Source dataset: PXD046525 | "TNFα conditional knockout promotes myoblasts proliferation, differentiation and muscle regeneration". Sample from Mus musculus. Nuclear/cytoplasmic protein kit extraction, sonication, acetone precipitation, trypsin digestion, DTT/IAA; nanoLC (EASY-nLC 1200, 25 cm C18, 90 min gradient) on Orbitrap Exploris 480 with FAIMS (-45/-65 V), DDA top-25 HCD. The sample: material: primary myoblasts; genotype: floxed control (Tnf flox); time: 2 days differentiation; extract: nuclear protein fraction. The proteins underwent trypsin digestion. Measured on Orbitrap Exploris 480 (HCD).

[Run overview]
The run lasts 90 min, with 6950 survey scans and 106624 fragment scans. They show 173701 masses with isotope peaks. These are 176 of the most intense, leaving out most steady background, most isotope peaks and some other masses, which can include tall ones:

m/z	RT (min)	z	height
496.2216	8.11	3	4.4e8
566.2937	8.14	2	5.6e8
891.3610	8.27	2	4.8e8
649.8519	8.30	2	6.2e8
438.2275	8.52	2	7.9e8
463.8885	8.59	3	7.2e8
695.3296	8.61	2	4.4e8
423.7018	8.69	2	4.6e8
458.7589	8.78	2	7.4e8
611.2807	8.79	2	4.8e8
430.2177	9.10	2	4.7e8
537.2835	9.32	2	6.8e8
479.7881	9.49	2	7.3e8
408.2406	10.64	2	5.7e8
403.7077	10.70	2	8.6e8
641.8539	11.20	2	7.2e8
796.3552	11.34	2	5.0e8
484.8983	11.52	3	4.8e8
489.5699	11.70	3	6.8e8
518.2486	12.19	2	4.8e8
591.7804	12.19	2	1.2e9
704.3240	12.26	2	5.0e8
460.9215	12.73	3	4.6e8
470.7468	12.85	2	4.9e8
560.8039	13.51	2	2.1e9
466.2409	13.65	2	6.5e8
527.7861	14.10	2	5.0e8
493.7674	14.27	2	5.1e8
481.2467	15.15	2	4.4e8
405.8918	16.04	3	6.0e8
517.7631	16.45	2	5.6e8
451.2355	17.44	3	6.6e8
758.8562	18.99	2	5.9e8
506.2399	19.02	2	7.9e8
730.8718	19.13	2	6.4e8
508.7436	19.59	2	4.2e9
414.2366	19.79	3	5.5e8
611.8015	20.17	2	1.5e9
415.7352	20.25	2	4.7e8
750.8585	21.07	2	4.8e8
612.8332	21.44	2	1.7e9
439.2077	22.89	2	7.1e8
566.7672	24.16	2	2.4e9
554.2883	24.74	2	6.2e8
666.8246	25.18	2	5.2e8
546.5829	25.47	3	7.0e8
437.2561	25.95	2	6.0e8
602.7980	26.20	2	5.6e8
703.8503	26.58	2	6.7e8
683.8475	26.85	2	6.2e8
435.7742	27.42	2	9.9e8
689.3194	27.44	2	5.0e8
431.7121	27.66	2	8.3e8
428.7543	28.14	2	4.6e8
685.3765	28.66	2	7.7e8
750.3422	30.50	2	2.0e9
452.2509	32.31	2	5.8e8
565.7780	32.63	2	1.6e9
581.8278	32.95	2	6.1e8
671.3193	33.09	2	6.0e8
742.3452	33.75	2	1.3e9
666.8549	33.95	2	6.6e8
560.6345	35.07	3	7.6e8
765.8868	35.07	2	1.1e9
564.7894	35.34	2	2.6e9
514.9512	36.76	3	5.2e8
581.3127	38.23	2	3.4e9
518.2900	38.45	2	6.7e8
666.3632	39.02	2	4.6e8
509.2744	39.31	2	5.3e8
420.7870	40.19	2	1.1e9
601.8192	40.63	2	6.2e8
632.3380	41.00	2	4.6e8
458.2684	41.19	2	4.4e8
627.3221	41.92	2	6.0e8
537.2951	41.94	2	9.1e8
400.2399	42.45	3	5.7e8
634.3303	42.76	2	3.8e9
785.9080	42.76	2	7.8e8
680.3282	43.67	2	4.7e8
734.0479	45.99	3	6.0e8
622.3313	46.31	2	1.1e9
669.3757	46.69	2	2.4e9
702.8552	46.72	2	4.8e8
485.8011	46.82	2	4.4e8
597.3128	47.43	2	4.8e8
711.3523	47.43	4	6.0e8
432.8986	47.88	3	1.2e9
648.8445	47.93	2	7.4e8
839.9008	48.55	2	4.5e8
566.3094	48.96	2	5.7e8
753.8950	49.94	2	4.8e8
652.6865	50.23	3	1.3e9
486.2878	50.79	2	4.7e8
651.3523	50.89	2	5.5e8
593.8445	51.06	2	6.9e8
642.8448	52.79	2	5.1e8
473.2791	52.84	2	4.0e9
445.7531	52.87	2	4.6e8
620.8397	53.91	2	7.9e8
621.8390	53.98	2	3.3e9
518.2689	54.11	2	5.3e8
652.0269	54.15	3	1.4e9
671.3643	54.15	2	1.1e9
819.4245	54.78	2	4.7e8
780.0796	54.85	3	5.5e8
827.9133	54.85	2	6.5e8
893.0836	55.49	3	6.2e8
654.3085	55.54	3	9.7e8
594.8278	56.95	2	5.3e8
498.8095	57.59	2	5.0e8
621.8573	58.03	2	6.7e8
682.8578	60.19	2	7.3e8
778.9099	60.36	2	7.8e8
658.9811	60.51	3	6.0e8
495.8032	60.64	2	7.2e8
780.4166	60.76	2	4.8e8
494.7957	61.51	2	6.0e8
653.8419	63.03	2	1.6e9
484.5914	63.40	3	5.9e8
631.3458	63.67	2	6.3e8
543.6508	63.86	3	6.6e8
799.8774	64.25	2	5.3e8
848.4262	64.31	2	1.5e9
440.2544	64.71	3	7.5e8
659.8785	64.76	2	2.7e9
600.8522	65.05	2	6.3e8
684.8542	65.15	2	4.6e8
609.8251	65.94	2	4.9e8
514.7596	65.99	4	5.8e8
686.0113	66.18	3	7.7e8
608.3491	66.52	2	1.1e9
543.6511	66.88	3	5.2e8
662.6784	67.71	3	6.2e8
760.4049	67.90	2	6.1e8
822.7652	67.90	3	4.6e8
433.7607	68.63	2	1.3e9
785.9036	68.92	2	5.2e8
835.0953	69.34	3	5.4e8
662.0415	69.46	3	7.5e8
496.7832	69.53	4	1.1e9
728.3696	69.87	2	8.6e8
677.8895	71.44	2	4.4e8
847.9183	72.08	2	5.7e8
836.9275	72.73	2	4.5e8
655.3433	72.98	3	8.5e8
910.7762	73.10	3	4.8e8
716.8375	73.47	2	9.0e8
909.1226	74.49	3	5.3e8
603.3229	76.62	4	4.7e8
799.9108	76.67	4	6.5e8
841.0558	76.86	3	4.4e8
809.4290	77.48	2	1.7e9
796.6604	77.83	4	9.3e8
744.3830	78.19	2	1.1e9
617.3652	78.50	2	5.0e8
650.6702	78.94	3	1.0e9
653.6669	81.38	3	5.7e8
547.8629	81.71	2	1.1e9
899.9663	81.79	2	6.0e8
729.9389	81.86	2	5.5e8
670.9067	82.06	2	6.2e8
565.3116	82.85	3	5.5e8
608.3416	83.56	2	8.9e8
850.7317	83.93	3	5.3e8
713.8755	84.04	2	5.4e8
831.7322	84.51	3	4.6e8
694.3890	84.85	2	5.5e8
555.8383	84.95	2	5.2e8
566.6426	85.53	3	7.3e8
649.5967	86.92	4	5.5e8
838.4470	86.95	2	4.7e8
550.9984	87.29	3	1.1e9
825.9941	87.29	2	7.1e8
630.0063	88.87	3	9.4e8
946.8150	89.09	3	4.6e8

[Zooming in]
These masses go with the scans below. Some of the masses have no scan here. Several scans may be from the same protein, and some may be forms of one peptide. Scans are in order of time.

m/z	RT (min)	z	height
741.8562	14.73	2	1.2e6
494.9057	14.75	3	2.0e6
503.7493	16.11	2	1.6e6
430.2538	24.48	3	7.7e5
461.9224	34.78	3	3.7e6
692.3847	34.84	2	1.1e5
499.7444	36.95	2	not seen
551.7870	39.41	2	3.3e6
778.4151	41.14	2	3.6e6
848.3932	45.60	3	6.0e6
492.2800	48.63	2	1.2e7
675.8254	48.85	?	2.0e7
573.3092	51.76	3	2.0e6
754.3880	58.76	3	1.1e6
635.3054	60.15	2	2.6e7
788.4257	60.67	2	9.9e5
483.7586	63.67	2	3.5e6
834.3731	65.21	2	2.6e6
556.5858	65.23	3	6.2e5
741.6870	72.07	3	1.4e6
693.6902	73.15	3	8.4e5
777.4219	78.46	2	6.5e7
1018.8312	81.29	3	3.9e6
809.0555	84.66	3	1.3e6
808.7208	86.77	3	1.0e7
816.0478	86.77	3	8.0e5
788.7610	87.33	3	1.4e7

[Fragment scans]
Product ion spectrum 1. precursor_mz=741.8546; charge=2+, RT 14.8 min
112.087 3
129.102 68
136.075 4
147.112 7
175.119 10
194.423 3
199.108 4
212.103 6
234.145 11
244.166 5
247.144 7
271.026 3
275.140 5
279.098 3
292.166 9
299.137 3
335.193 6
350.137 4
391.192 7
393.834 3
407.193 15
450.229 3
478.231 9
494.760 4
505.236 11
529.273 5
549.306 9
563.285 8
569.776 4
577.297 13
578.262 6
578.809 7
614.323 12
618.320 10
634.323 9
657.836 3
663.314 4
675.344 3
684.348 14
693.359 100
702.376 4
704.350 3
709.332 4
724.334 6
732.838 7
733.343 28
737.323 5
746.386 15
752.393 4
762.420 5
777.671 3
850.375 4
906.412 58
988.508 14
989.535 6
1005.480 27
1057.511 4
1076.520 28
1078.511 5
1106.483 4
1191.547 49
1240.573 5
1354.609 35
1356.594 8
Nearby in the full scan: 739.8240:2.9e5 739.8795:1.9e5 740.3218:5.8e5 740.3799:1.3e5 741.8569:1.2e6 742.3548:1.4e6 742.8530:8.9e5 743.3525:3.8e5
Ions assigned:
112.087  immonium R-NH3
136.075  immonium Y
175.119  y(1)
275.140  b(2)-NH3
279.098  int. YD
292.166  b(2)
350.137  int. YDA
391.192  y(3)
407.193  b(3)
478.231  b(4)
505.236  y(4)
549.306  a(5)
577.297  b(5)
618.320  y(5)
709.332  a(6)
732.838  p-H2O++
733.343  p-NH3++
737.323  b(6)
746.386  y(6)
906.412  y(7)
1005.480  y(8)
1076.520  y(9)
1191.547  y(10)
1354.609  y(11)
Suggested sequence: KYDAVC[Carbamidomethyl]QINSER
Probability: 99%

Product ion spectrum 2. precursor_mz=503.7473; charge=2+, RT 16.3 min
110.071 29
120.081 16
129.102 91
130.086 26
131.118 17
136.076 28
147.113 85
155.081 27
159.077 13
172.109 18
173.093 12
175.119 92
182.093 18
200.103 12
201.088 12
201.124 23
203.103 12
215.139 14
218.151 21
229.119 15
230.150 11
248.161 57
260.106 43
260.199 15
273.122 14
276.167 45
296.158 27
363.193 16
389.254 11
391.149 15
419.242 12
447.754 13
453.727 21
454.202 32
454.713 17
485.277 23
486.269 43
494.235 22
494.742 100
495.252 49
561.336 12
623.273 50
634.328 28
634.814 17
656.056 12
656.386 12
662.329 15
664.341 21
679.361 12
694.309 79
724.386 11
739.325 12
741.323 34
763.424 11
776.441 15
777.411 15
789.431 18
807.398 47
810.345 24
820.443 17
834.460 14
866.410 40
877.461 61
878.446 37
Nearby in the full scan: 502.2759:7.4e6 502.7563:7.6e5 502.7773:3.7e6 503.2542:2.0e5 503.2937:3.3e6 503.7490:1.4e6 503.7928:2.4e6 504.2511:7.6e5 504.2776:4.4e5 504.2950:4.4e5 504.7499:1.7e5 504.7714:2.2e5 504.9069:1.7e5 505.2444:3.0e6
Ions assigned:
129.102  y(1)-H2O
130.086  y(1)-NH3
147.113  y(1)
172.109  a(2)
182.093  b(2)-H2O
200.103  b(2)
230.150  y(2)-H2O
248.161  y(2)
296.158  b(3)-NH3
363.193  y(3)
494.235  y(4)
494.742  p-H2O++
495.252  b(5)-H2O
623.273  y(5)
694.309  y(6)
741.323  b(7)-H2O
807.398  y(7)
878.446  y(8)
Suggested sequence: QALAEMDTK
Probability: 99%

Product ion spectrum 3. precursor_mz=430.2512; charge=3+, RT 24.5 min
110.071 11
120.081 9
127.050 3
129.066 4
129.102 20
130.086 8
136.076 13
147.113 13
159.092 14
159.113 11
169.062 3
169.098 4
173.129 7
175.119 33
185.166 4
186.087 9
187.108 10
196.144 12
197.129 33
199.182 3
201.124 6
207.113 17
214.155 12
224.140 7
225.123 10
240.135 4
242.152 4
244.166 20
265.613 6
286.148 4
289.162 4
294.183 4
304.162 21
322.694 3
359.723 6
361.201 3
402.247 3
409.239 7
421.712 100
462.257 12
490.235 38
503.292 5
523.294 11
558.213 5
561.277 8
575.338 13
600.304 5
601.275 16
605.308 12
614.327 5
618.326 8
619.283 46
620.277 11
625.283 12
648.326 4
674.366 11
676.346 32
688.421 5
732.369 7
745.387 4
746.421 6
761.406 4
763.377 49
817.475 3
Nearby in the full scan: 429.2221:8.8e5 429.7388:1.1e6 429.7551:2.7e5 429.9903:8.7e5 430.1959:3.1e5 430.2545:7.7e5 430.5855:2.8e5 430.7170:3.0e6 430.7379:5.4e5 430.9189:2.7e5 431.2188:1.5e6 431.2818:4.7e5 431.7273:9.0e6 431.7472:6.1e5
Ions assigned:
110.071  immonium H
129.102  y(1)-H2O
130.086  y(1)-NH3
147.113  y(1)
244.166  y(2)
409.239  b(7)++
523.294  b(9)++
817.475  b(7)
Suggested sequence: HLREPIALDPK
Probability: 90%

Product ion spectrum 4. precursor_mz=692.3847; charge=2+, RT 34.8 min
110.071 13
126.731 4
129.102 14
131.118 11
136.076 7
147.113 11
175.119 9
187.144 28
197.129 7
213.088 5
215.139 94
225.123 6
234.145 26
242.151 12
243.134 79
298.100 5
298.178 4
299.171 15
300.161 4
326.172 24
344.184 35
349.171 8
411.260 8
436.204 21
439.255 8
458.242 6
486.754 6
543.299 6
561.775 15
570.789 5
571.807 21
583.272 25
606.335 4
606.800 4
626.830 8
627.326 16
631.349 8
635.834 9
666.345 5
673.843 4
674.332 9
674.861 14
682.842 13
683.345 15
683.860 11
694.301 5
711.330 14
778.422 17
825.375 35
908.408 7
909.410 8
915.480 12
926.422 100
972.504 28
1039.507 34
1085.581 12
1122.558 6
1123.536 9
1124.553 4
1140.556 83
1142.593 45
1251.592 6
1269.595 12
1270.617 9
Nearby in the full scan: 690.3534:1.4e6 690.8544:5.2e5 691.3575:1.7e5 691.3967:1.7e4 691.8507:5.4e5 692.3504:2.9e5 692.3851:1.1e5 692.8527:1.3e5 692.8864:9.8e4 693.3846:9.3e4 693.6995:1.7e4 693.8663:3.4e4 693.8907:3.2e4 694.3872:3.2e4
Ions assigned:
110.071  immonium H
175.119  y(1)
225.123  b(2)-NH3
242.151  b(2)
299.171  b(3)
458.242  y(7)++
486.754  y(8)++
543.299  y(9)++
571.807  y(10)++
606.335  b(6)
626.830  y(11)-H2O++
627.326  y(11)-NH3++
631.349  y(5)
635.834  y(11)++
683.860  p-NH3++
778.422  y(6)
915.480  y(7)
972.504  y(8)
1085.581  y(9)
1142.593  y(10)
Suggested sequence: LQGLGHFQNTIR
Probability: 90%
Probable second peptide in the scan: LETLTNQFSDSK (2+, m/z 691.84): y(1) 147.113, y(2) 234.145, b(2) 243.134, b(3) 344.184, y(3) 349.171, y(4) 436.204, y(5) 583.272, y(6) 711.330, y(7) 825.375, y(8) 926.422, y(9) 1039.507, y(10) 1140.556, y(11) 1269.595

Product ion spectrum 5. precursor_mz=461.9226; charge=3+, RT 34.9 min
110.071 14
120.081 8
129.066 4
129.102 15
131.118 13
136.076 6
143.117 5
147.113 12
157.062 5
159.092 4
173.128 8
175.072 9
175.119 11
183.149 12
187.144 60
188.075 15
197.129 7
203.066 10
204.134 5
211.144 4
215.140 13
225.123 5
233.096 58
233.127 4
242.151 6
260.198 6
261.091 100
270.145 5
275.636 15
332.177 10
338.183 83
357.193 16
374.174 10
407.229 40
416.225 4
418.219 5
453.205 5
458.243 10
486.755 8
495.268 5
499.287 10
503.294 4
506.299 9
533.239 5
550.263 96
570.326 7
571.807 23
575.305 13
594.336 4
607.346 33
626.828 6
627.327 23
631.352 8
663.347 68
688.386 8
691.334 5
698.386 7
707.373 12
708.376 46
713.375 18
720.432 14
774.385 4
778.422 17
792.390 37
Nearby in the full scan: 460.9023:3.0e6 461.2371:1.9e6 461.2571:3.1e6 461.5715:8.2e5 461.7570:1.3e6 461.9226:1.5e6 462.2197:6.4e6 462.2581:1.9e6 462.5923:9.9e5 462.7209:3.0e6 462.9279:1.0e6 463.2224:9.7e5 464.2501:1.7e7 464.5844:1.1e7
The same neutral mass as scan 4, in a different charge state and at about the same time. Shared peaks include that scan's b(2), y(1), y(5), y(6), y(7)++, y(8)++ and y(10)++.
Ions assigned:
110.071  immonium H
120.081  immonium F
175.119  y(1)
225.123  b(2)-NH3
242.151  b(2)
458.243  y(7)++
486.755  y(8)++
503.294  y(4)
571.807  y(10)++
626.828  y(11)-H2O++
627.327  y(11)-NH3++
631.352  y(5)
778.422  y(6)
Suggested sequence: LQGLGHFQNTIR
Probability: 90%
Probable second peptide in the scan: MELPDYR (2+, m/z 462.22): b(2) 261.091, y(2) 338.183, b(3) 374.174, y(4) 550.263, y(5) 663.347, y(6) 792.390

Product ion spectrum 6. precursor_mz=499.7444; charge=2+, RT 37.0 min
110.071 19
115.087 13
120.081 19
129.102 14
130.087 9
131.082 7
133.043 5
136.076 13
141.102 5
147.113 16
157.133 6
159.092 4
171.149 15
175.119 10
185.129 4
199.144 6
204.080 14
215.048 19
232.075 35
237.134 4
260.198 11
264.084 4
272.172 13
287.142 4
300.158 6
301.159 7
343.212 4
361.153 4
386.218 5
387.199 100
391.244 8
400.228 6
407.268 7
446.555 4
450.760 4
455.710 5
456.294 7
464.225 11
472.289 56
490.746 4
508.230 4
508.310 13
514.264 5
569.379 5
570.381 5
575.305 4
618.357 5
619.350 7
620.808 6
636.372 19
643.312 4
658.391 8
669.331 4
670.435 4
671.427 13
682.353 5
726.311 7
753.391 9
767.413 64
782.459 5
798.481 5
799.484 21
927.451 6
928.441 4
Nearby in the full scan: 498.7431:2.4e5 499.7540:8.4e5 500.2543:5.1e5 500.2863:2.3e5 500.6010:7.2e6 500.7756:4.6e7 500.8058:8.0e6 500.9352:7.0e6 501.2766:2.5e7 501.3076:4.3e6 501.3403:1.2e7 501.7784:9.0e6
Ions assigned:
120.081  immonium F
129.102  y(1)-H2O
130.087  y(1)-NH3
133.043  immonium C(cam)
147.113  y(1)
204.080  a(2)
232.075  b(2)
260.198  y(2)
361.153  int. MQT
407.268  y(3)
455.710  y(7)-NH3++
464.225  y(7)++
508.310  y(4)
618.357  y(5)-H2O
619.350  y(5)-NH3
636.372  y(5)
767.413  y(6)
927.451  y(7)
Suggested sequence: AC[Carbamidomethyl]MQTFLK
Probability: 99%

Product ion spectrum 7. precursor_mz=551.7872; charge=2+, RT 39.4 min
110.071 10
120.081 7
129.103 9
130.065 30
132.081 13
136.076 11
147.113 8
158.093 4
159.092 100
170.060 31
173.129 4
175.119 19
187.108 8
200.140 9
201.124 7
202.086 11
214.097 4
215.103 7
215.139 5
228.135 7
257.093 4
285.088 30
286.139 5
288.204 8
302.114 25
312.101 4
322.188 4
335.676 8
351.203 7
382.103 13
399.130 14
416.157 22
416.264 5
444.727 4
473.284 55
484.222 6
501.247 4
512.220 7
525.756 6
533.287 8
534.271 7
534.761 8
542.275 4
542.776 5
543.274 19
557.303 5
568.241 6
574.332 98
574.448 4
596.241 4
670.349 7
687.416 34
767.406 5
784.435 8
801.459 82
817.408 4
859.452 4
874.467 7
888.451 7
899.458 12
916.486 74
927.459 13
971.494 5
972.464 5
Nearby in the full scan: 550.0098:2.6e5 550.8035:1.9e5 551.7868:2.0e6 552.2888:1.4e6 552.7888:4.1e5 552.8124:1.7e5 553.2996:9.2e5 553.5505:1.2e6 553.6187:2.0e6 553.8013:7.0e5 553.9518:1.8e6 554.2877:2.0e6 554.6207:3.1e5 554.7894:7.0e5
Ions assigned:
158.093  y(1)-NH3
159.092  immonium W
175.119  y(1)
200.140  int. NL-CO
215.139  int. LT
228.135  int. NL
288.204  y(2)
302.114  b(2)
399.130  b(3)-NH3
416.157  b(3)
416.264  y(3)
473.284  y(4)
512.220  b(4)-NH3
542.776  p-H2O++
543.274  p-NH3++
557.303  y(5)-NH3
574.332  y(5)
687.416  y(6)
784.435  y(7)-NH3
801.459  y(7)
899.458  y(8)-NH3
916.486  y(8)
Suggested sequence: WDNLTGQLR
Probability: 99%

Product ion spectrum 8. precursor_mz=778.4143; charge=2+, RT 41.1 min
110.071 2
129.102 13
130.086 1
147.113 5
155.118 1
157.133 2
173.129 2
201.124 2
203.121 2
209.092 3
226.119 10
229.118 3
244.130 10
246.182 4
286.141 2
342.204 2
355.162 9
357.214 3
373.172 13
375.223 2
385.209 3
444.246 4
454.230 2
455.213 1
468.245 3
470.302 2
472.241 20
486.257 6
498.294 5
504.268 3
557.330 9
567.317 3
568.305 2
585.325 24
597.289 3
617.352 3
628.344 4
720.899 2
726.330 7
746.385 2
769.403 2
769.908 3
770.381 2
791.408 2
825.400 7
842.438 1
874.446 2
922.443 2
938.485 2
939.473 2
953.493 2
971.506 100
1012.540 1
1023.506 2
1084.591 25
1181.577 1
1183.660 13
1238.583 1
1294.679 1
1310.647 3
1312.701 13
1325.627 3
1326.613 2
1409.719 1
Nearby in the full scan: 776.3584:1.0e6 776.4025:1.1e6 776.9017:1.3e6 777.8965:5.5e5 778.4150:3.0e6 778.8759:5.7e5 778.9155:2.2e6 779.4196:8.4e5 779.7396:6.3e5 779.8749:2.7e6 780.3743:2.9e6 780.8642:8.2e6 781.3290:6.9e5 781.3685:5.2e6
Ions assigned:
129.102  y(1)-H2O
130.086  y(1)-NH3
147.113  y(1)
201.124  int. EV-CO
226.119  b(2)-H2O
229.118  int. EV
244.130  b(2)
246.182  y(2)
342.204  int. EVI
355.162  b(3)-H2O
357.214  y(3)-H2O
373.172  b(3)
375.223  y(3)
444.246  a(4)
454.230  b(4)-H2O
455.213  b(4)-NH3
468.245  int. IPQE
470.302  int. KEVI
472.241  b(4)
486.257  y(8)++
504.268  y(4)
557.330  a(5)
567.317  b(5)-H2O
585.325  b(5)
597.289  int. PQEIE
617.352  y(5)
720.899  y(12)++
726.330  int. PQEIEE
769.403  p-H2O++
769.908  p-NH3++
874.446  y(7)
939.473  b(8)
953.493  y(8)-H2O
971.506  y(8)
1084.591  y(9)
1183.660  y(10)
1294.679  y(11)-H2O
1310.647  b(11)
1312.701  y(11)
1409.719  b(12)
Suggested sequence: DKEVIPQEIEEVK
Probability: 99%

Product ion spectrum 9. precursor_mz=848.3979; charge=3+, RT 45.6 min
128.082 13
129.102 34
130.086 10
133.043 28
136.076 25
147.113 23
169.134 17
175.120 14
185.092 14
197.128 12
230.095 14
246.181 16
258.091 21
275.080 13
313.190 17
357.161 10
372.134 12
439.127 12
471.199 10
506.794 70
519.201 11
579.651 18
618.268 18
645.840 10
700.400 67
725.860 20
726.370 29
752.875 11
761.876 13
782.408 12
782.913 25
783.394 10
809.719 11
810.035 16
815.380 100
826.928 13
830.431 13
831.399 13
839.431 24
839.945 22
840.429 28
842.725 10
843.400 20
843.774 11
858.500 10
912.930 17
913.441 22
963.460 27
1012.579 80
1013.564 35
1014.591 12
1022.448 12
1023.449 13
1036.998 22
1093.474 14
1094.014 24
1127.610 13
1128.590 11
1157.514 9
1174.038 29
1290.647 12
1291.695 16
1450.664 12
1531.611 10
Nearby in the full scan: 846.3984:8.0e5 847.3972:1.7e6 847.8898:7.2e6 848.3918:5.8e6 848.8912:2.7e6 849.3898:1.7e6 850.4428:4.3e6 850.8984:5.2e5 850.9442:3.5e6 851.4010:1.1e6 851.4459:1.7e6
Ions assigned:
129.102  y(1)-H2O
130.086  y(1)-NH3
133.043  immonium C(cam)
136.076  immonium Y
147.113  y(1)
169.134  a(2)
185.092  int. PS
197.128  b(2)
230.095  int. PC[Carbamidomethyl]-CO
246.181  y(2)
258.091  int. PC[Carbamidomethyl]
275.080  int. C[Carbamidomethyl]N
357.161  b(3)
372.134  int. PC[Carbamidomethyl]N
439.127  int. C[Carbamidomethyl]YD
471.199  b(4)
506.794  y(9)++
519.201  int. PC[Carbamidomethyl]NF
618.268  b(5)
645.840  y(11)++
700.400  y(6)
725.860  y(12)++
815.380  y(21)+++
842.725  p-NH3+++
912.930  y(16)++
963.460  y(17)++
1012.579  y(9)
1022.448  b(9)
1023.449  b(9) 13C
1036.998  y(18)++
1093.474  b(10)
1094.014  y(19)++
1127.610  y(10)
1174.038  y(20)++
1290.647  y(11)
1531.611  b(13)
Suggested sequence: VPC[Carbamidomethyl]NFTMTAAC[Carbamidomethyl]YDPSKPQTQVK
Probability: 99%

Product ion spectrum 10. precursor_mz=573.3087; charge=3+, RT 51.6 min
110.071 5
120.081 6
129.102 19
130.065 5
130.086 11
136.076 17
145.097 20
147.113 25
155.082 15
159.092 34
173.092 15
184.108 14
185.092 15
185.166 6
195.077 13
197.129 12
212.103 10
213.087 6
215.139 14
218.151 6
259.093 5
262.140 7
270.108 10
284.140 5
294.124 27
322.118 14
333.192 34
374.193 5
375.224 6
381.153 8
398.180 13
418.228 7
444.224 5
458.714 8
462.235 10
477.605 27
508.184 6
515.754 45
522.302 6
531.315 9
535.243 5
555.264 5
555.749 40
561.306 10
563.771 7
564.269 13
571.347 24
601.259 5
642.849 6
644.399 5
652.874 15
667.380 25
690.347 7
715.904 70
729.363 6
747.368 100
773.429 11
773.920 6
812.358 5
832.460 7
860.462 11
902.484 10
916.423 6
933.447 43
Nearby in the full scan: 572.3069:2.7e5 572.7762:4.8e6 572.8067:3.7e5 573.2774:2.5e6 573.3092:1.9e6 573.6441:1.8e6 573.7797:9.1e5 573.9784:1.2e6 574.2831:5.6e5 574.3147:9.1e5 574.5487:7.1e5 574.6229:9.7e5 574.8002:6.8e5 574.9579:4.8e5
Ions assigned:
110.071  immonium H
129.102  y(1)-H2O
130.086  y(1)-NH3
145.097  a(2)
147.113  y(1)
155.082  b(2)-H2O
173.092  b(2)
262.140  y(2)
270.108  b(3)-H2O
375.224  y(3)
477.605  y(13)+++
571.347  y(5)
667.380  y(12)++
715.904  y(13)++
Suggested sequence: ATDPPSLQSHIPVLDK
Probability: 90%
Probable second peptide in the scan: NPWGEVEWK (2+, m/z 572.78): b(2) 212.103, y(2) 333.192, b(3) 398.180, y(3) 462.235, y(4) 561.306, y(5) 690.347, y(6) 747.368, b(7) 812.358, y(7) 933.447

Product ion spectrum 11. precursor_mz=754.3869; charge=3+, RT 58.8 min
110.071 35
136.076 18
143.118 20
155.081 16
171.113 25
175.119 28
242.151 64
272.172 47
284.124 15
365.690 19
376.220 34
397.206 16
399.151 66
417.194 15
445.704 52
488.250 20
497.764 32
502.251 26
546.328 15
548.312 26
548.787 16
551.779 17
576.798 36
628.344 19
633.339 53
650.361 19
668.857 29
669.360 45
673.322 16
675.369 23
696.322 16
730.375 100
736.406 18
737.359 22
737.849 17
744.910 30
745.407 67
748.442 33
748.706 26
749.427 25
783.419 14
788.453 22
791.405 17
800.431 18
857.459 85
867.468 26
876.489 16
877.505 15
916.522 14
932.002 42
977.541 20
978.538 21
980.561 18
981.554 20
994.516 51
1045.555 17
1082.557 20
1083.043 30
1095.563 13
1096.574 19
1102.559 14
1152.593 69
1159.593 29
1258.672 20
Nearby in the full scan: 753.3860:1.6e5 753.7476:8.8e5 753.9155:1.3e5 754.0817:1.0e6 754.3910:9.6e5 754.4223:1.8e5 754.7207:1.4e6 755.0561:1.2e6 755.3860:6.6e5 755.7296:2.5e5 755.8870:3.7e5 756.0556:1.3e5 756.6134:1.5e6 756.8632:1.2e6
Ions assigned:
110.071  immonium H
155.081  b(2)
284.124  b(3)
376.220  y(3)
399.151  b(4)
417.194  b(8)++
445.704  b(9)++
502.251  b(10)++
546.328  y(5)
551.779  b(11)++
673.322  b(13)++
675.369  y(6)
696.322  b(7)
737.359  b(14)++
748.706  p-NH3+++
783.419  y(14)++
788.453  y(7)
916.522  y(8)
932.002  y(17)++
1045.555  y(9)
1082.557  y(20)++
1102.559  b(11)
1159.593  y(10)
1258.672  y(11)
Suggested sequence: PGEDPSLHGIVNEQLEAVTQK
Probability: 99%

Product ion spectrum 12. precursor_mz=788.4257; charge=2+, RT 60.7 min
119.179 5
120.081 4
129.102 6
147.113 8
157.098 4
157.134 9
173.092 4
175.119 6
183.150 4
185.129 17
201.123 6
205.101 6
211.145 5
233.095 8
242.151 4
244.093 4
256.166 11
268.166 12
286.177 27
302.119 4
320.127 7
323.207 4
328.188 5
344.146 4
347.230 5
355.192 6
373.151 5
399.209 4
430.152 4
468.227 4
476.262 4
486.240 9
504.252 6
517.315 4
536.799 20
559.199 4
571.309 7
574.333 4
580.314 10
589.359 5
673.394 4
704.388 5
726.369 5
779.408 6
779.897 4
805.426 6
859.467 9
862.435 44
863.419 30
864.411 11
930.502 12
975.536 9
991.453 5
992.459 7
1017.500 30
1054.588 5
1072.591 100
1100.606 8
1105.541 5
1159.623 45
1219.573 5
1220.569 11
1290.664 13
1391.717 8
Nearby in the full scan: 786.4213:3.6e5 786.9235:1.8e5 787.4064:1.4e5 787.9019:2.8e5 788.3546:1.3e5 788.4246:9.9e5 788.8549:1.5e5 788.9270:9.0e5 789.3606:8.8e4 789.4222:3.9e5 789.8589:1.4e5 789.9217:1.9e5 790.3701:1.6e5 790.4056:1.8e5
Ions assigned:
129.102  y(1)-H2O
147.113  y(1)
157.134  a(2)
173.092  int. AT
183.150  int. PI-CO
185.129  b(2)
201.123  int. TV
205.101  int. TM-CO
211.145  int. PI
233.095  int. TM
268.166  b(3)-H2O
286.177  b(3)
302.119  int. TMS-H2O
320.127  int. TMS
347.230  y(3)
399.209  b(4)-H2O
486.240  b(5)-H2O
504.252  b(5)
536.799  y(10)++
571.309  y(11)-H2O++
580.314  y(11)++
589.359  y(5)
704.388  y(6)
779.408  p-H2O++
779.897  p-NH3++
805.426  y(7)
975.536  y(9)
1054.588  y(10)-H2O
1072.591  y(10)
1159.623  y(11)
1290.664  y(12)
1391.717  y(13)
Suggested sequence: LATMSPIGTDLETVK
Probability: 90%

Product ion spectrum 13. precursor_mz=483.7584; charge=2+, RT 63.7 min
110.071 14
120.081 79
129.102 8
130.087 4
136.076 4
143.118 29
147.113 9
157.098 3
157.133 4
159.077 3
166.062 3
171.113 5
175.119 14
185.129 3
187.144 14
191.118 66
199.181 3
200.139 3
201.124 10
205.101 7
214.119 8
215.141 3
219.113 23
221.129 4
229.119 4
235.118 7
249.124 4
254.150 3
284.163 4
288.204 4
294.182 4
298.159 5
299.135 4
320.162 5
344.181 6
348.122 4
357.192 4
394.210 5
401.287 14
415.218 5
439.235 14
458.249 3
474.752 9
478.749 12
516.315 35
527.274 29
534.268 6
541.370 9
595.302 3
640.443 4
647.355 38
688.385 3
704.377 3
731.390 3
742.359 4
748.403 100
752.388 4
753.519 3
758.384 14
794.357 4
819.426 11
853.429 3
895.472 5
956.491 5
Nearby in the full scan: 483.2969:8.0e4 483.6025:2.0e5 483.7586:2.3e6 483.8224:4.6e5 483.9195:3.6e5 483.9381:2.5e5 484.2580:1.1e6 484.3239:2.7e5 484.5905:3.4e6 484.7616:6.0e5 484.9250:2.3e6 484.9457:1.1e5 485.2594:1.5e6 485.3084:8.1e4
Ions assigned:
120.081  immonium F
175.119  y(1)
191.118  a(2)
201.124  int. DI-CO
219.113  b(2)
221.129  int. FT-CO
229.119  int. DI
249.124  int. FT
288.204  y(2)
320.162  b(3)
348.122  int. TMD
401.287  y(3)
439.235  y(7)-H2O++
474.752  p-H2O++
516.315  y(4)
647.355  y(5)
748.403  y(6)
895.472  y(7)
Suggested sequence: AFTMDILR
Probability: 99%

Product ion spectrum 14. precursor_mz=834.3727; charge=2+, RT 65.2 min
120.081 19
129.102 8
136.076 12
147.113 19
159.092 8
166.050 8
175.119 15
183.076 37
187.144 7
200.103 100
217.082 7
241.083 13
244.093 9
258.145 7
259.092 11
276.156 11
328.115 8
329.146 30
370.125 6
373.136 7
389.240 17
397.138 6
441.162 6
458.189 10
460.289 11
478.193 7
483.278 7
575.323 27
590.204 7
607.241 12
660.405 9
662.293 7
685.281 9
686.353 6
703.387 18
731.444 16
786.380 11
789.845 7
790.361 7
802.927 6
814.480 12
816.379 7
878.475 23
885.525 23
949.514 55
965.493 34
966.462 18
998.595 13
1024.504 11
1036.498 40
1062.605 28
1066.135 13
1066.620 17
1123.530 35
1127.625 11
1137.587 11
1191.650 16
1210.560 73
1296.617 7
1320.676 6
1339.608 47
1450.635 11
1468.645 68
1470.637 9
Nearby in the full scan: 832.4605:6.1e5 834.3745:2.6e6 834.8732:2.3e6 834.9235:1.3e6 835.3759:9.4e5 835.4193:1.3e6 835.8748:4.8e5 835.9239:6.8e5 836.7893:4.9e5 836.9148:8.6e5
Ions assigned:
129.102  y(1)-H2O
147.113  y(1)
159.092  immonium W
183.076  b(2)-NH3
200.103  b(2)
217.082  int. ES
241.083  int. EE-H2O
258.145  y(2)-H2O
259.092  int. EE
276.156  y(2)
329.146  b(3)
389.240  y(3)
441.162  b(4)-NH3
458.189  b(4)
575.323  y(4)
685.281  b(7)-H2O
686.353  y(5)-NH3
789.845  y(13)-H2O++
1036.498  y(8)
1123.530  y(9)
1210.560  y(10)
1339.608  y(11)
1450.635  y(12)-H2O
1468.645  y(12)
Suggested sequence: AQEESSAMMQWLEK
Probability: 99%
Probable second peptide in the scan: FSNEEIAM[Oxidation]ATVTALR (2+, m/z 834.92): y(1) 175.119, y(4) 460.289, b(4) 478.193, b(5) 607.241, y(6) 660.405, y(7) 731.444, y(8) 878.475, y(9) 949.514, y(10) 1062.605, y(11) 1191.650

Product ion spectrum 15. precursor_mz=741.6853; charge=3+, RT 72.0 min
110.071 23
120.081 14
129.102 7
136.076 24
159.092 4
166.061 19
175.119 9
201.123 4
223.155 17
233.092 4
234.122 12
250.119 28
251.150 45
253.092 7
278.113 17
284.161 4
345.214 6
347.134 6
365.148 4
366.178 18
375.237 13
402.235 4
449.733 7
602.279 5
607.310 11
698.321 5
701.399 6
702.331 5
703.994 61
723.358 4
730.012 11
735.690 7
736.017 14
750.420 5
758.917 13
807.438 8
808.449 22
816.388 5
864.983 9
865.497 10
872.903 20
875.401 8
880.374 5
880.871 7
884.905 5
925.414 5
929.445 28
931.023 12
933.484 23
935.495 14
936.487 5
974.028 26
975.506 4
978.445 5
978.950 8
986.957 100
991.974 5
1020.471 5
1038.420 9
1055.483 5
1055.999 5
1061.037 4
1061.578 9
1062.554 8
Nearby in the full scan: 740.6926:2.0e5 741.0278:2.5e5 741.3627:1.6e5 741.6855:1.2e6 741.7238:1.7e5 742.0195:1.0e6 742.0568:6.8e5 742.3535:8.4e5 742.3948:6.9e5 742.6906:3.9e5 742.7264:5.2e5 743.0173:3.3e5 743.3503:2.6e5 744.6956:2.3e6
Ions assigned:
110.071  immonium H
120.081  immonium F
175.119  y(1)
201.123  int. SL
223.155  a(2)
251.150  b(2)
253.092  int. HD
366.178  b(3)
375.237  y(3)
703.994  y(18)+++
735.690  p-H2O+++
736.017  p-NH3+++
750.420  y(6)
807.438  y(7)
872.903  y(15)++
929.445  y(16)++
935.495  y(8)
978.445  y(17)-NH3++
978.950  y(17)-NH3++ 13C
986.957  y(17)++
1055.483  y(18)++
Suggested sequence: LHDINAQMVEDQGFLDSLR plus a sodium ion in place of a proton (+21.982 Da), site not determined
Probability: 90%

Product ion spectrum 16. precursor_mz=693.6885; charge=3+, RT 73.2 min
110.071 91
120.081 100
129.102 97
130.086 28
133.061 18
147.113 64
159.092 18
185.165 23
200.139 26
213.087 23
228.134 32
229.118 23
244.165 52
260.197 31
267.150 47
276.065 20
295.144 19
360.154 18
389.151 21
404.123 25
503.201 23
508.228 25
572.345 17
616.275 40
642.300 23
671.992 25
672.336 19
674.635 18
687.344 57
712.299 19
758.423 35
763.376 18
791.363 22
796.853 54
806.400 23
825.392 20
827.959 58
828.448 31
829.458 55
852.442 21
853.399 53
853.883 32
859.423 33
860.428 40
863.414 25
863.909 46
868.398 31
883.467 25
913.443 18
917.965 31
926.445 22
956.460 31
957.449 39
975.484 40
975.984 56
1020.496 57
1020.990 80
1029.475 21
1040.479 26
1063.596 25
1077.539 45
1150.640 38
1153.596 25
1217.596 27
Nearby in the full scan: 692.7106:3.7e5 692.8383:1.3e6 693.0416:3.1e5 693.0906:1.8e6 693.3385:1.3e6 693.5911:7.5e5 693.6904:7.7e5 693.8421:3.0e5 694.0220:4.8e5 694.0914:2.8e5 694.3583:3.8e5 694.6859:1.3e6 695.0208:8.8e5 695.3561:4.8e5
Ions assigned:
110.071  immonium H
129.102  y(1)-H2O
130.086  y(1)-NH3
147.113  y(1)
260.197  y(2)
508.228  b(9)++
687.344  p-H2O+++
791.363  b(7)
796.853  b(14)++
852.442  y(15)++
853.399  b(15)++
917.965  y(16)++
975.484  y(17)++
975.984  y(17)++ 13C
1063.596  y(9)
1150.640  y(10)
Suggested sequence: KDMTDISHSYEDLGLLLK selected as M+1
Probability: 99%

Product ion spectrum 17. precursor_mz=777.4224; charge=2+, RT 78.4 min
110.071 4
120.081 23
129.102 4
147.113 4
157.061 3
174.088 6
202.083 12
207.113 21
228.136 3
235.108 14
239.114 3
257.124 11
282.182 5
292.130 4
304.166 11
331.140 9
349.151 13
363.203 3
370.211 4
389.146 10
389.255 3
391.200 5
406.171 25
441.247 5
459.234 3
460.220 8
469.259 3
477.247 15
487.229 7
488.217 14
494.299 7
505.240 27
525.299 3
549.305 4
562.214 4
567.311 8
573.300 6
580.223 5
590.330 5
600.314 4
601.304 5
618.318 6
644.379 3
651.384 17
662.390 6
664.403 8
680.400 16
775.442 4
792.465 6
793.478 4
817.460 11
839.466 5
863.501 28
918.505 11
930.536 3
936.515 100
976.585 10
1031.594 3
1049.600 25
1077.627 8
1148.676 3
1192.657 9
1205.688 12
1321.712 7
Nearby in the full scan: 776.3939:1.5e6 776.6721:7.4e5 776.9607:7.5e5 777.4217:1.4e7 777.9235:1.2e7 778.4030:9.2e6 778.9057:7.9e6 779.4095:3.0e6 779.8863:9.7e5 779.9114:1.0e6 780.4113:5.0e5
Ions assigned:
110.071  immonium H
120.081  immonium F
174.088  a(2)
202.083  b(2)
207.113  int. SF-CO
235.108  int. SF
239.114  y(2)-H2O
257.124  y(2)
282.182  int. PLA
292.130  int. SFG
304.166  int. FGV
331.140  b(3)-H2O
349.151  b(3)
370.211  y(3)
389.146  b(4)-NH3
391.200  int. SFGV
406.171  b(4)
441.247  y(4)
477.247  a(5)
487.229  b(5)-H2O
488.217  b(5)-NH3
505.240  b(5)
525.299  y(10)++
567.311  int. PSTPLA
590.330  a(6)
600.314  b(6)-H2O
601.304  b(6)-NH3
618.318  b(6)
651.384  y(6)
839.466  y(8)
918.505  y(9)-H2O
936.515  y(9)
1031.594  y(10)-H2O
1049.600  y(10)
1148.676  y(11)
1205.688  y(12)
Suggested sequence: NSFGVIPSTPLAIHT
Probability: 99%

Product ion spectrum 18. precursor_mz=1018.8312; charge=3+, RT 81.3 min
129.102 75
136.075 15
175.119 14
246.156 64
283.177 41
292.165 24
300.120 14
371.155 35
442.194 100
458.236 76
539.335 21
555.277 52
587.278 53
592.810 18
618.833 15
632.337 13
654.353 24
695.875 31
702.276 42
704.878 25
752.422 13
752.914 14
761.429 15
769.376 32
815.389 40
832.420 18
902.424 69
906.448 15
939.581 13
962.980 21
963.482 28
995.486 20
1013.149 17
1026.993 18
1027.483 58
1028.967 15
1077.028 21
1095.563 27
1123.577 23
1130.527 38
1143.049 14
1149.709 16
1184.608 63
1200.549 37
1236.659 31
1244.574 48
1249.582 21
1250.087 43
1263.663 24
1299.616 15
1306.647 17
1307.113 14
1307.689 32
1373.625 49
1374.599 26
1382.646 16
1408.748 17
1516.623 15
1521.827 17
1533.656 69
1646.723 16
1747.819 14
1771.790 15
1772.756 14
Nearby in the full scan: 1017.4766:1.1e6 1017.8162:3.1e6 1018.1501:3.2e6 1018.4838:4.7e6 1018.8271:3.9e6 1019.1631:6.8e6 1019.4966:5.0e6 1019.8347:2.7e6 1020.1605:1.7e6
Ions assigned:
136.075  immonium Y
175.119  y(1)
246.156  y(2)
292.165  b(2)
458.236  y(4)
587.278  y(5)
618.833  b(10)++
654.353  b(11)++
695.875  b(12)-H2O++
704.878  b(12)++
752.422  b(13)-H2O++
752.914  b(13)-NH3++
761.429  b(13)++
815.389  y(7)
832.420  b(14)-H2O++
902.424  y(8)
906.448  b(7)-NH3
962.980  b(16)++
963.482  b(16)++ 13C
1013.149  p-NH3+++
1077.028  b(18)++
1123.577  b(9)
1130.527  y(10)
1236.659  b(10)
1244.574  y(11)
1307.689  b(11)
1373.625  y(12)
1408.748  b(12)
1516.623  y(13)-NH3
1521.827  b(13)
1533.656  y(13)
1646.723  y(14)
Suggested sequence: KYPNKYESIIATLC[Carbamidomethyl]ENLDSLDEPDAR
Probability: 99%

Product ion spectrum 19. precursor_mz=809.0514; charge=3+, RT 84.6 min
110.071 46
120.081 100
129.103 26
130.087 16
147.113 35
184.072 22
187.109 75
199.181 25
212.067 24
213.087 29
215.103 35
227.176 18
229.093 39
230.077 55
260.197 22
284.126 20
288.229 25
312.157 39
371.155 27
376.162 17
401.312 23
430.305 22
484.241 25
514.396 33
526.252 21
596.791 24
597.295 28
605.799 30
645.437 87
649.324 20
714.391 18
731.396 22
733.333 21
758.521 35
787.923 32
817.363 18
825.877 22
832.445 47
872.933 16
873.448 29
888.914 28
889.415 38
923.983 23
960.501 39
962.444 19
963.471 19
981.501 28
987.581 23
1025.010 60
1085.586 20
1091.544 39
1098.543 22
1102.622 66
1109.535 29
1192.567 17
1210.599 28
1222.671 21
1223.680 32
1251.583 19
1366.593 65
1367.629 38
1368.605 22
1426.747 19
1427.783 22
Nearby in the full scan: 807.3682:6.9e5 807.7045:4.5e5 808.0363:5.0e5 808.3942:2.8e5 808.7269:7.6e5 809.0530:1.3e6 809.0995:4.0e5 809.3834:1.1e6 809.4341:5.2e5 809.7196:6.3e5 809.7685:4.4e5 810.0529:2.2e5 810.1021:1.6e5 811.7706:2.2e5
Ions assigned:
120.081  immonium F
129.103  y(1)-H2O
130.087  y(1)-NH3
147.113  y(1)
187.109  a(2)
215.103  b(2)
260.197  y(2)
284.126  b(3)-H2O
312.157  int. PDV
371.155  b(4)-H2O
484.241  b(5)-H2O
526.252  int. PDVVN[Deamidated]
649.324  b(6)
731.396  y(6)
733.333  y(12)++
832.445  y(7)
888.914  y(15)++
889.415  y(15)++ 13C
960.501  y(8)
962.444  y(16)++
1091.544  y(9)
1251.583  y(10)
1366.593  y(11)
Suggested sequence: DVSSLFPDVVN[Deamidated]C[Carbamidomethyl]MQTDNLELK
Probability: 99%

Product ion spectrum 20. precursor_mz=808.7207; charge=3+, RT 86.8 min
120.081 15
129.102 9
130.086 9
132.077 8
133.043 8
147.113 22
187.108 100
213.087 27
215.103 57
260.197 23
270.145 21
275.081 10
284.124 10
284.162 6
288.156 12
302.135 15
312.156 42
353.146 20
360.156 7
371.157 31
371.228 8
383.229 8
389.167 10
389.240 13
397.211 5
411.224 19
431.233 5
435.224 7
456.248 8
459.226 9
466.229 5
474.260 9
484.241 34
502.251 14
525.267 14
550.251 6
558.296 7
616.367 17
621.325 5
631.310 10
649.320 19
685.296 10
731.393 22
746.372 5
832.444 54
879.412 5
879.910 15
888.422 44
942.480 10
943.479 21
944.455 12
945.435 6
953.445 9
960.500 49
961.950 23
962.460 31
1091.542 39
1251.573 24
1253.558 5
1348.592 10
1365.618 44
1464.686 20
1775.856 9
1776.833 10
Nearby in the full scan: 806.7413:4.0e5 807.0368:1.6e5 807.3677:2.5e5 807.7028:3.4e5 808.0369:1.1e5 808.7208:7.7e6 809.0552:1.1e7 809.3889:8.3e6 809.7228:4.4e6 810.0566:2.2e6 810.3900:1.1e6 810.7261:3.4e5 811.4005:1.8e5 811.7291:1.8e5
Against scan 19, the neutral mass is about 0.99 Da lighter. Recurring here: scan 19's b(6), y(1), y(2), y(6), y(7), y(8), y(9) and y(10). Moved by the same mass, divided by the ion's charge: scan 19's y(11) to 1365.618, y(15)++ to 888.422, y(16)++ to 961.950.
Ions assigned:
120.081  immonium F
129.102  y(1)-H2O
130.086  y(1)-NH3
133.043  immonium C(cam)
147.113  y(1)
187.108  a(2)
213.087  int. PD
215.103  b(2)
260.197  y(2)
270.145  int. SSL-H2O
275.081  int. NC[Carbamidomethyl]
284.124  b(3)-H2O
288.156  int. SSL
302.135  b(3)
312.156  int. PDV
360.156  int. FPD
371.157  b(4)-H2O
371.228  y(3)-H2O
389.167  b(4)
389.240  y(3)
411.224  int. PDVV
435.224  int. SSLF
459.226  int. FPDV
484.241  b(5)-H2O
502.251  b(5)
525.267  int. PDVVN
616.367  y(5)
621.325  a(6)
631.310  b(6)-H2O
649.320  b(6)
685.296  int. PDVVNC[Carbamidomethyl]
731.393  y(6)
746.372  b(7)
832.444  y(7)
879.412  y(15)-H2O++
879.910  y(15)-NH3++
888.422  y(15)++
943.479  y(8)-NH3
953.445  y(16)-NH3++
960.500  y(8)
961.950  y(16)++
962.460  y(16)++ 13C
1091.542  y(9)
1251.573  y(10)
1348.592  y(11)-NH3
1365.618  y(11)
1464.686  y(12)
Suggested sequence: DVSSLFPDVVNC[Carbamidomethyl]MQTDNLELK
Probability: 99%

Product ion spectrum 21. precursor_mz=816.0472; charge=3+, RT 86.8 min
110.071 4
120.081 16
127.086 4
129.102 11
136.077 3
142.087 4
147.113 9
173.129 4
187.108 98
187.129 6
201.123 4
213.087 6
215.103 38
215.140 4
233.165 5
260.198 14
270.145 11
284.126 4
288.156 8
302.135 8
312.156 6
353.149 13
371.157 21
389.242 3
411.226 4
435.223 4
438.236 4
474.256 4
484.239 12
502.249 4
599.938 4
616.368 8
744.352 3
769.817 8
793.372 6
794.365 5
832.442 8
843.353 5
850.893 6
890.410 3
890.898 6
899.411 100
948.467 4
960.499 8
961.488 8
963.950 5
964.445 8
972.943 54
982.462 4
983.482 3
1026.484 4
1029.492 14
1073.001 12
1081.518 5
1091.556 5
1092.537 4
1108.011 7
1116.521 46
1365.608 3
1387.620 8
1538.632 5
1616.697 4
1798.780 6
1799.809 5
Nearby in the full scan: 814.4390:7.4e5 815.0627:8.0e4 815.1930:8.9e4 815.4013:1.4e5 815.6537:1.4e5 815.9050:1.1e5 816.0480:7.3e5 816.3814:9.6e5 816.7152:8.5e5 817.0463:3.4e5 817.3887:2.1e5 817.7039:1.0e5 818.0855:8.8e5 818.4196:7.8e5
Relative to scan 20, this peptide measures about 21.98 Da heavier. Recurring here: that scan's y(1), y(2), y(3), y(5), y(7), y(8), y(9) and y(11). Shifted by that mass, divided by the ion's charge: scan 20's y(15)++ to 899.411, y(16)++ to 972.943.
Ions assigned:
120.081  immonium F
129.102  y(1)-H2O
147.113  y(1)
173.129  int. SL-CO
187.108  a(2)
201.123  int. SL
215.103  b(2)
260.198  y(2)
270.145  int. SSL-H2O
284.126  b(3)-H2O
288.156  int. SSL
302.135  b(3)
371.157  b(4)-H2O
389.242  y(3)
435.223  int. SSLF
474.256  a(5)
484.239  b(5)-H2O
502.249  b(5)
616.368  y(5)
832.442  y(7)
850.893  y(14)++
890.410  y(15)-H2O++
890.898  y(15)-NH3++
899.411  y(15)++
960.499  y(8)
963.950  y(16)-H2O++
964.445  b(9)-H2O
972.943  y(16)++
982.462  b(9)
1029.492  y(17)++
1073.001  y(18)++
1081.518  b(10)
1091.556  y(9)
1108.011  y(19)-NH3++
1116.521  y(19)++
1365.608  y(11)
Suggested sequence: DVSSLFPDVVNC[Carbamidomethyl]MQTDNLELK and a sodium ion in place of a proton (+21.982 Da), position not fixed by the fragments
Probability: 90%

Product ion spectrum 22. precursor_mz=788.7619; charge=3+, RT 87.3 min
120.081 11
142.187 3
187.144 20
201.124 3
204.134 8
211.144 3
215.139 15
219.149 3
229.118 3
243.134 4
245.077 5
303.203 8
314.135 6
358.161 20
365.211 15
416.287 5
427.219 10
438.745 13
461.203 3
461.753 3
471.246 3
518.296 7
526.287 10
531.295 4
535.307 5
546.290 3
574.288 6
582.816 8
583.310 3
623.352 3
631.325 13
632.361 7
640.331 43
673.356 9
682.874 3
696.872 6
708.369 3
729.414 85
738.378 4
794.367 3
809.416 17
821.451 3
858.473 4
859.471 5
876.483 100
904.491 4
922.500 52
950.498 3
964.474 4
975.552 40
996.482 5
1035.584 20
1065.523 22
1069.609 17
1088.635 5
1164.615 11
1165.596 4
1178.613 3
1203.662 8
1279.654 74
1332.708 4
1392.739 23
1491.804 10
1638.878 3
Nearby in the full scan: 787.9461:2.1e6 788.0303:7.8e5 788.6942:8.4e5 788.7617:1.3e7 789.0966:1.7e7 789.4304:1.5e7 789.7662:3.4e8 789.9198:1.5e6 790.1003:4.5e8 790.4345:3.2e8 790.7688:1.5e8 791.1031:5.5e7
Ions assigned:
211.144  b(2)
531.295  y(5)
535.307  y(10)++
859.471  y(8)
996.482  b(9)
1069.609  y(10)
Suggested sequence: PLMPNQSIDVSLPLNTLGPVMK
Probability: 40%

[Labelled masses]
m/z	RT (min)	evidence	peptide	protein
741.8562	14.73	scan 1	KYDAVC[Carbamidomethyl]QINSER	Dst
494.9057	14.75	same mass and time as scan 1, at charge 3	KYDAVC[Carbamidomethyl]QINSER	Dst
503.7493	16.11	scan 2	QALAEMDTK	Dst
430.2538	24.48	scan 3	HLREPIALDPK	Dst
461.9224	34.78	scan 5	LQGLGHFQNTIR	Dst
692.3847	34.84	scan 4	LQGLGHFQNTIR	Dst
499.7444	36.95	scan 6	AC[Carbamidomethyl]MQTFLK	Dst
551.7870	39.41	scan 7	WDNLTGQLR	Dst
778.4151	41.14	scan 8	DKEVIPQEIEEVK	Dst
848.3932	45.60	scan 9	VPC[Carbamidomethyl]NFTMTAAC[Carbamidomethyl]YDPSKPQTQVK	Dbr1
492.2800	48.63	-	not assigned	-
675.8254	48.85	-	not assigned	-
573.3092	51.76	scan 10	ATDPPSLQSHIPVLDK	Dst
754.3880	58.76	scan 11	PGEDPSLHGIVNEQLEAVTQK	Dst
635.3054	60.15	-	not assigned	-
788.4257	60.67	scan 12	LATMSPIGTDLETVK	Dst
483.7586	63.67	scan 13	AFTMDILR	Dst
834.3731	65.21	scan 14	AQEESSAMMQWLEK	Dst
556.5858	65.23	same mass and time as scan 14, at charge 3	AQEESSAMMQWLEK	Dst
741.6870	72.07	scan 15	LHDINAQMVEDQGFLDSLR plus a sodium ion in place of a proton (+21.982 Da), site not determined	Ap2b1
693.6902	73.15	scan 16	KDMTDISHSYEDLGLLLK selected as M+1	Dst
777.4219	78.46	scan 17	NSFGVIPSTPLAIHT	Ap2b1
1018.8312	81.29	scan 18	KYPNKYESIIATLC[Carbamidomethyl]ENLDSLDEPDAR	Ap2b1
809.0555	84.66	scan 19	DVSSLFPDVVN[Deamidated]C[Carbamidomethyl]MQTDNLELK	Ap2b1
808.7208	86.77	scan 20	DVSSLFPDVVNC[Carbamidomethyl]MQTDNLELK	Ap2b1
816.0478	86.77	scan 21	DVSSLFPDVVNC[Carbamidomethyl]MQTDNLELK with a sodium ion in place of a proton (+21.982 Da); the site is not settled	Ap2b1
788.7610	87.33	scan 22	PLMPNQSIDVSLPLNTLGPVMK (only a guess)	Ap2b1, if the peptide is right

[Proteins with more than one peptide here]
- Scans 1, 2, 3, 4, 5, 6, 7, 8, 10, 11, 12, 13, 14 and 16: 13 peptides of Dystonin (Dst, Q91ZU6). These scans cover residues 4001-4011, 4416-4433, 4449-4462, 4528-4536, 4627-4656, 5101-5112, 5143-5150, 5695-5702, 5739-5750, 6112-6126, 6880-6892 and 6923-6938 of its 7393 residues.
- Scans 15, 17, 18, 19, 20 and 21: 4 peptides of AP-2 complex subunit beta (Ap2b1, Q9DBG3). These scans cover residues 46-66, 148-166, 420-445 and 760-774 of its 937 residues. Scan 22 may belong here too.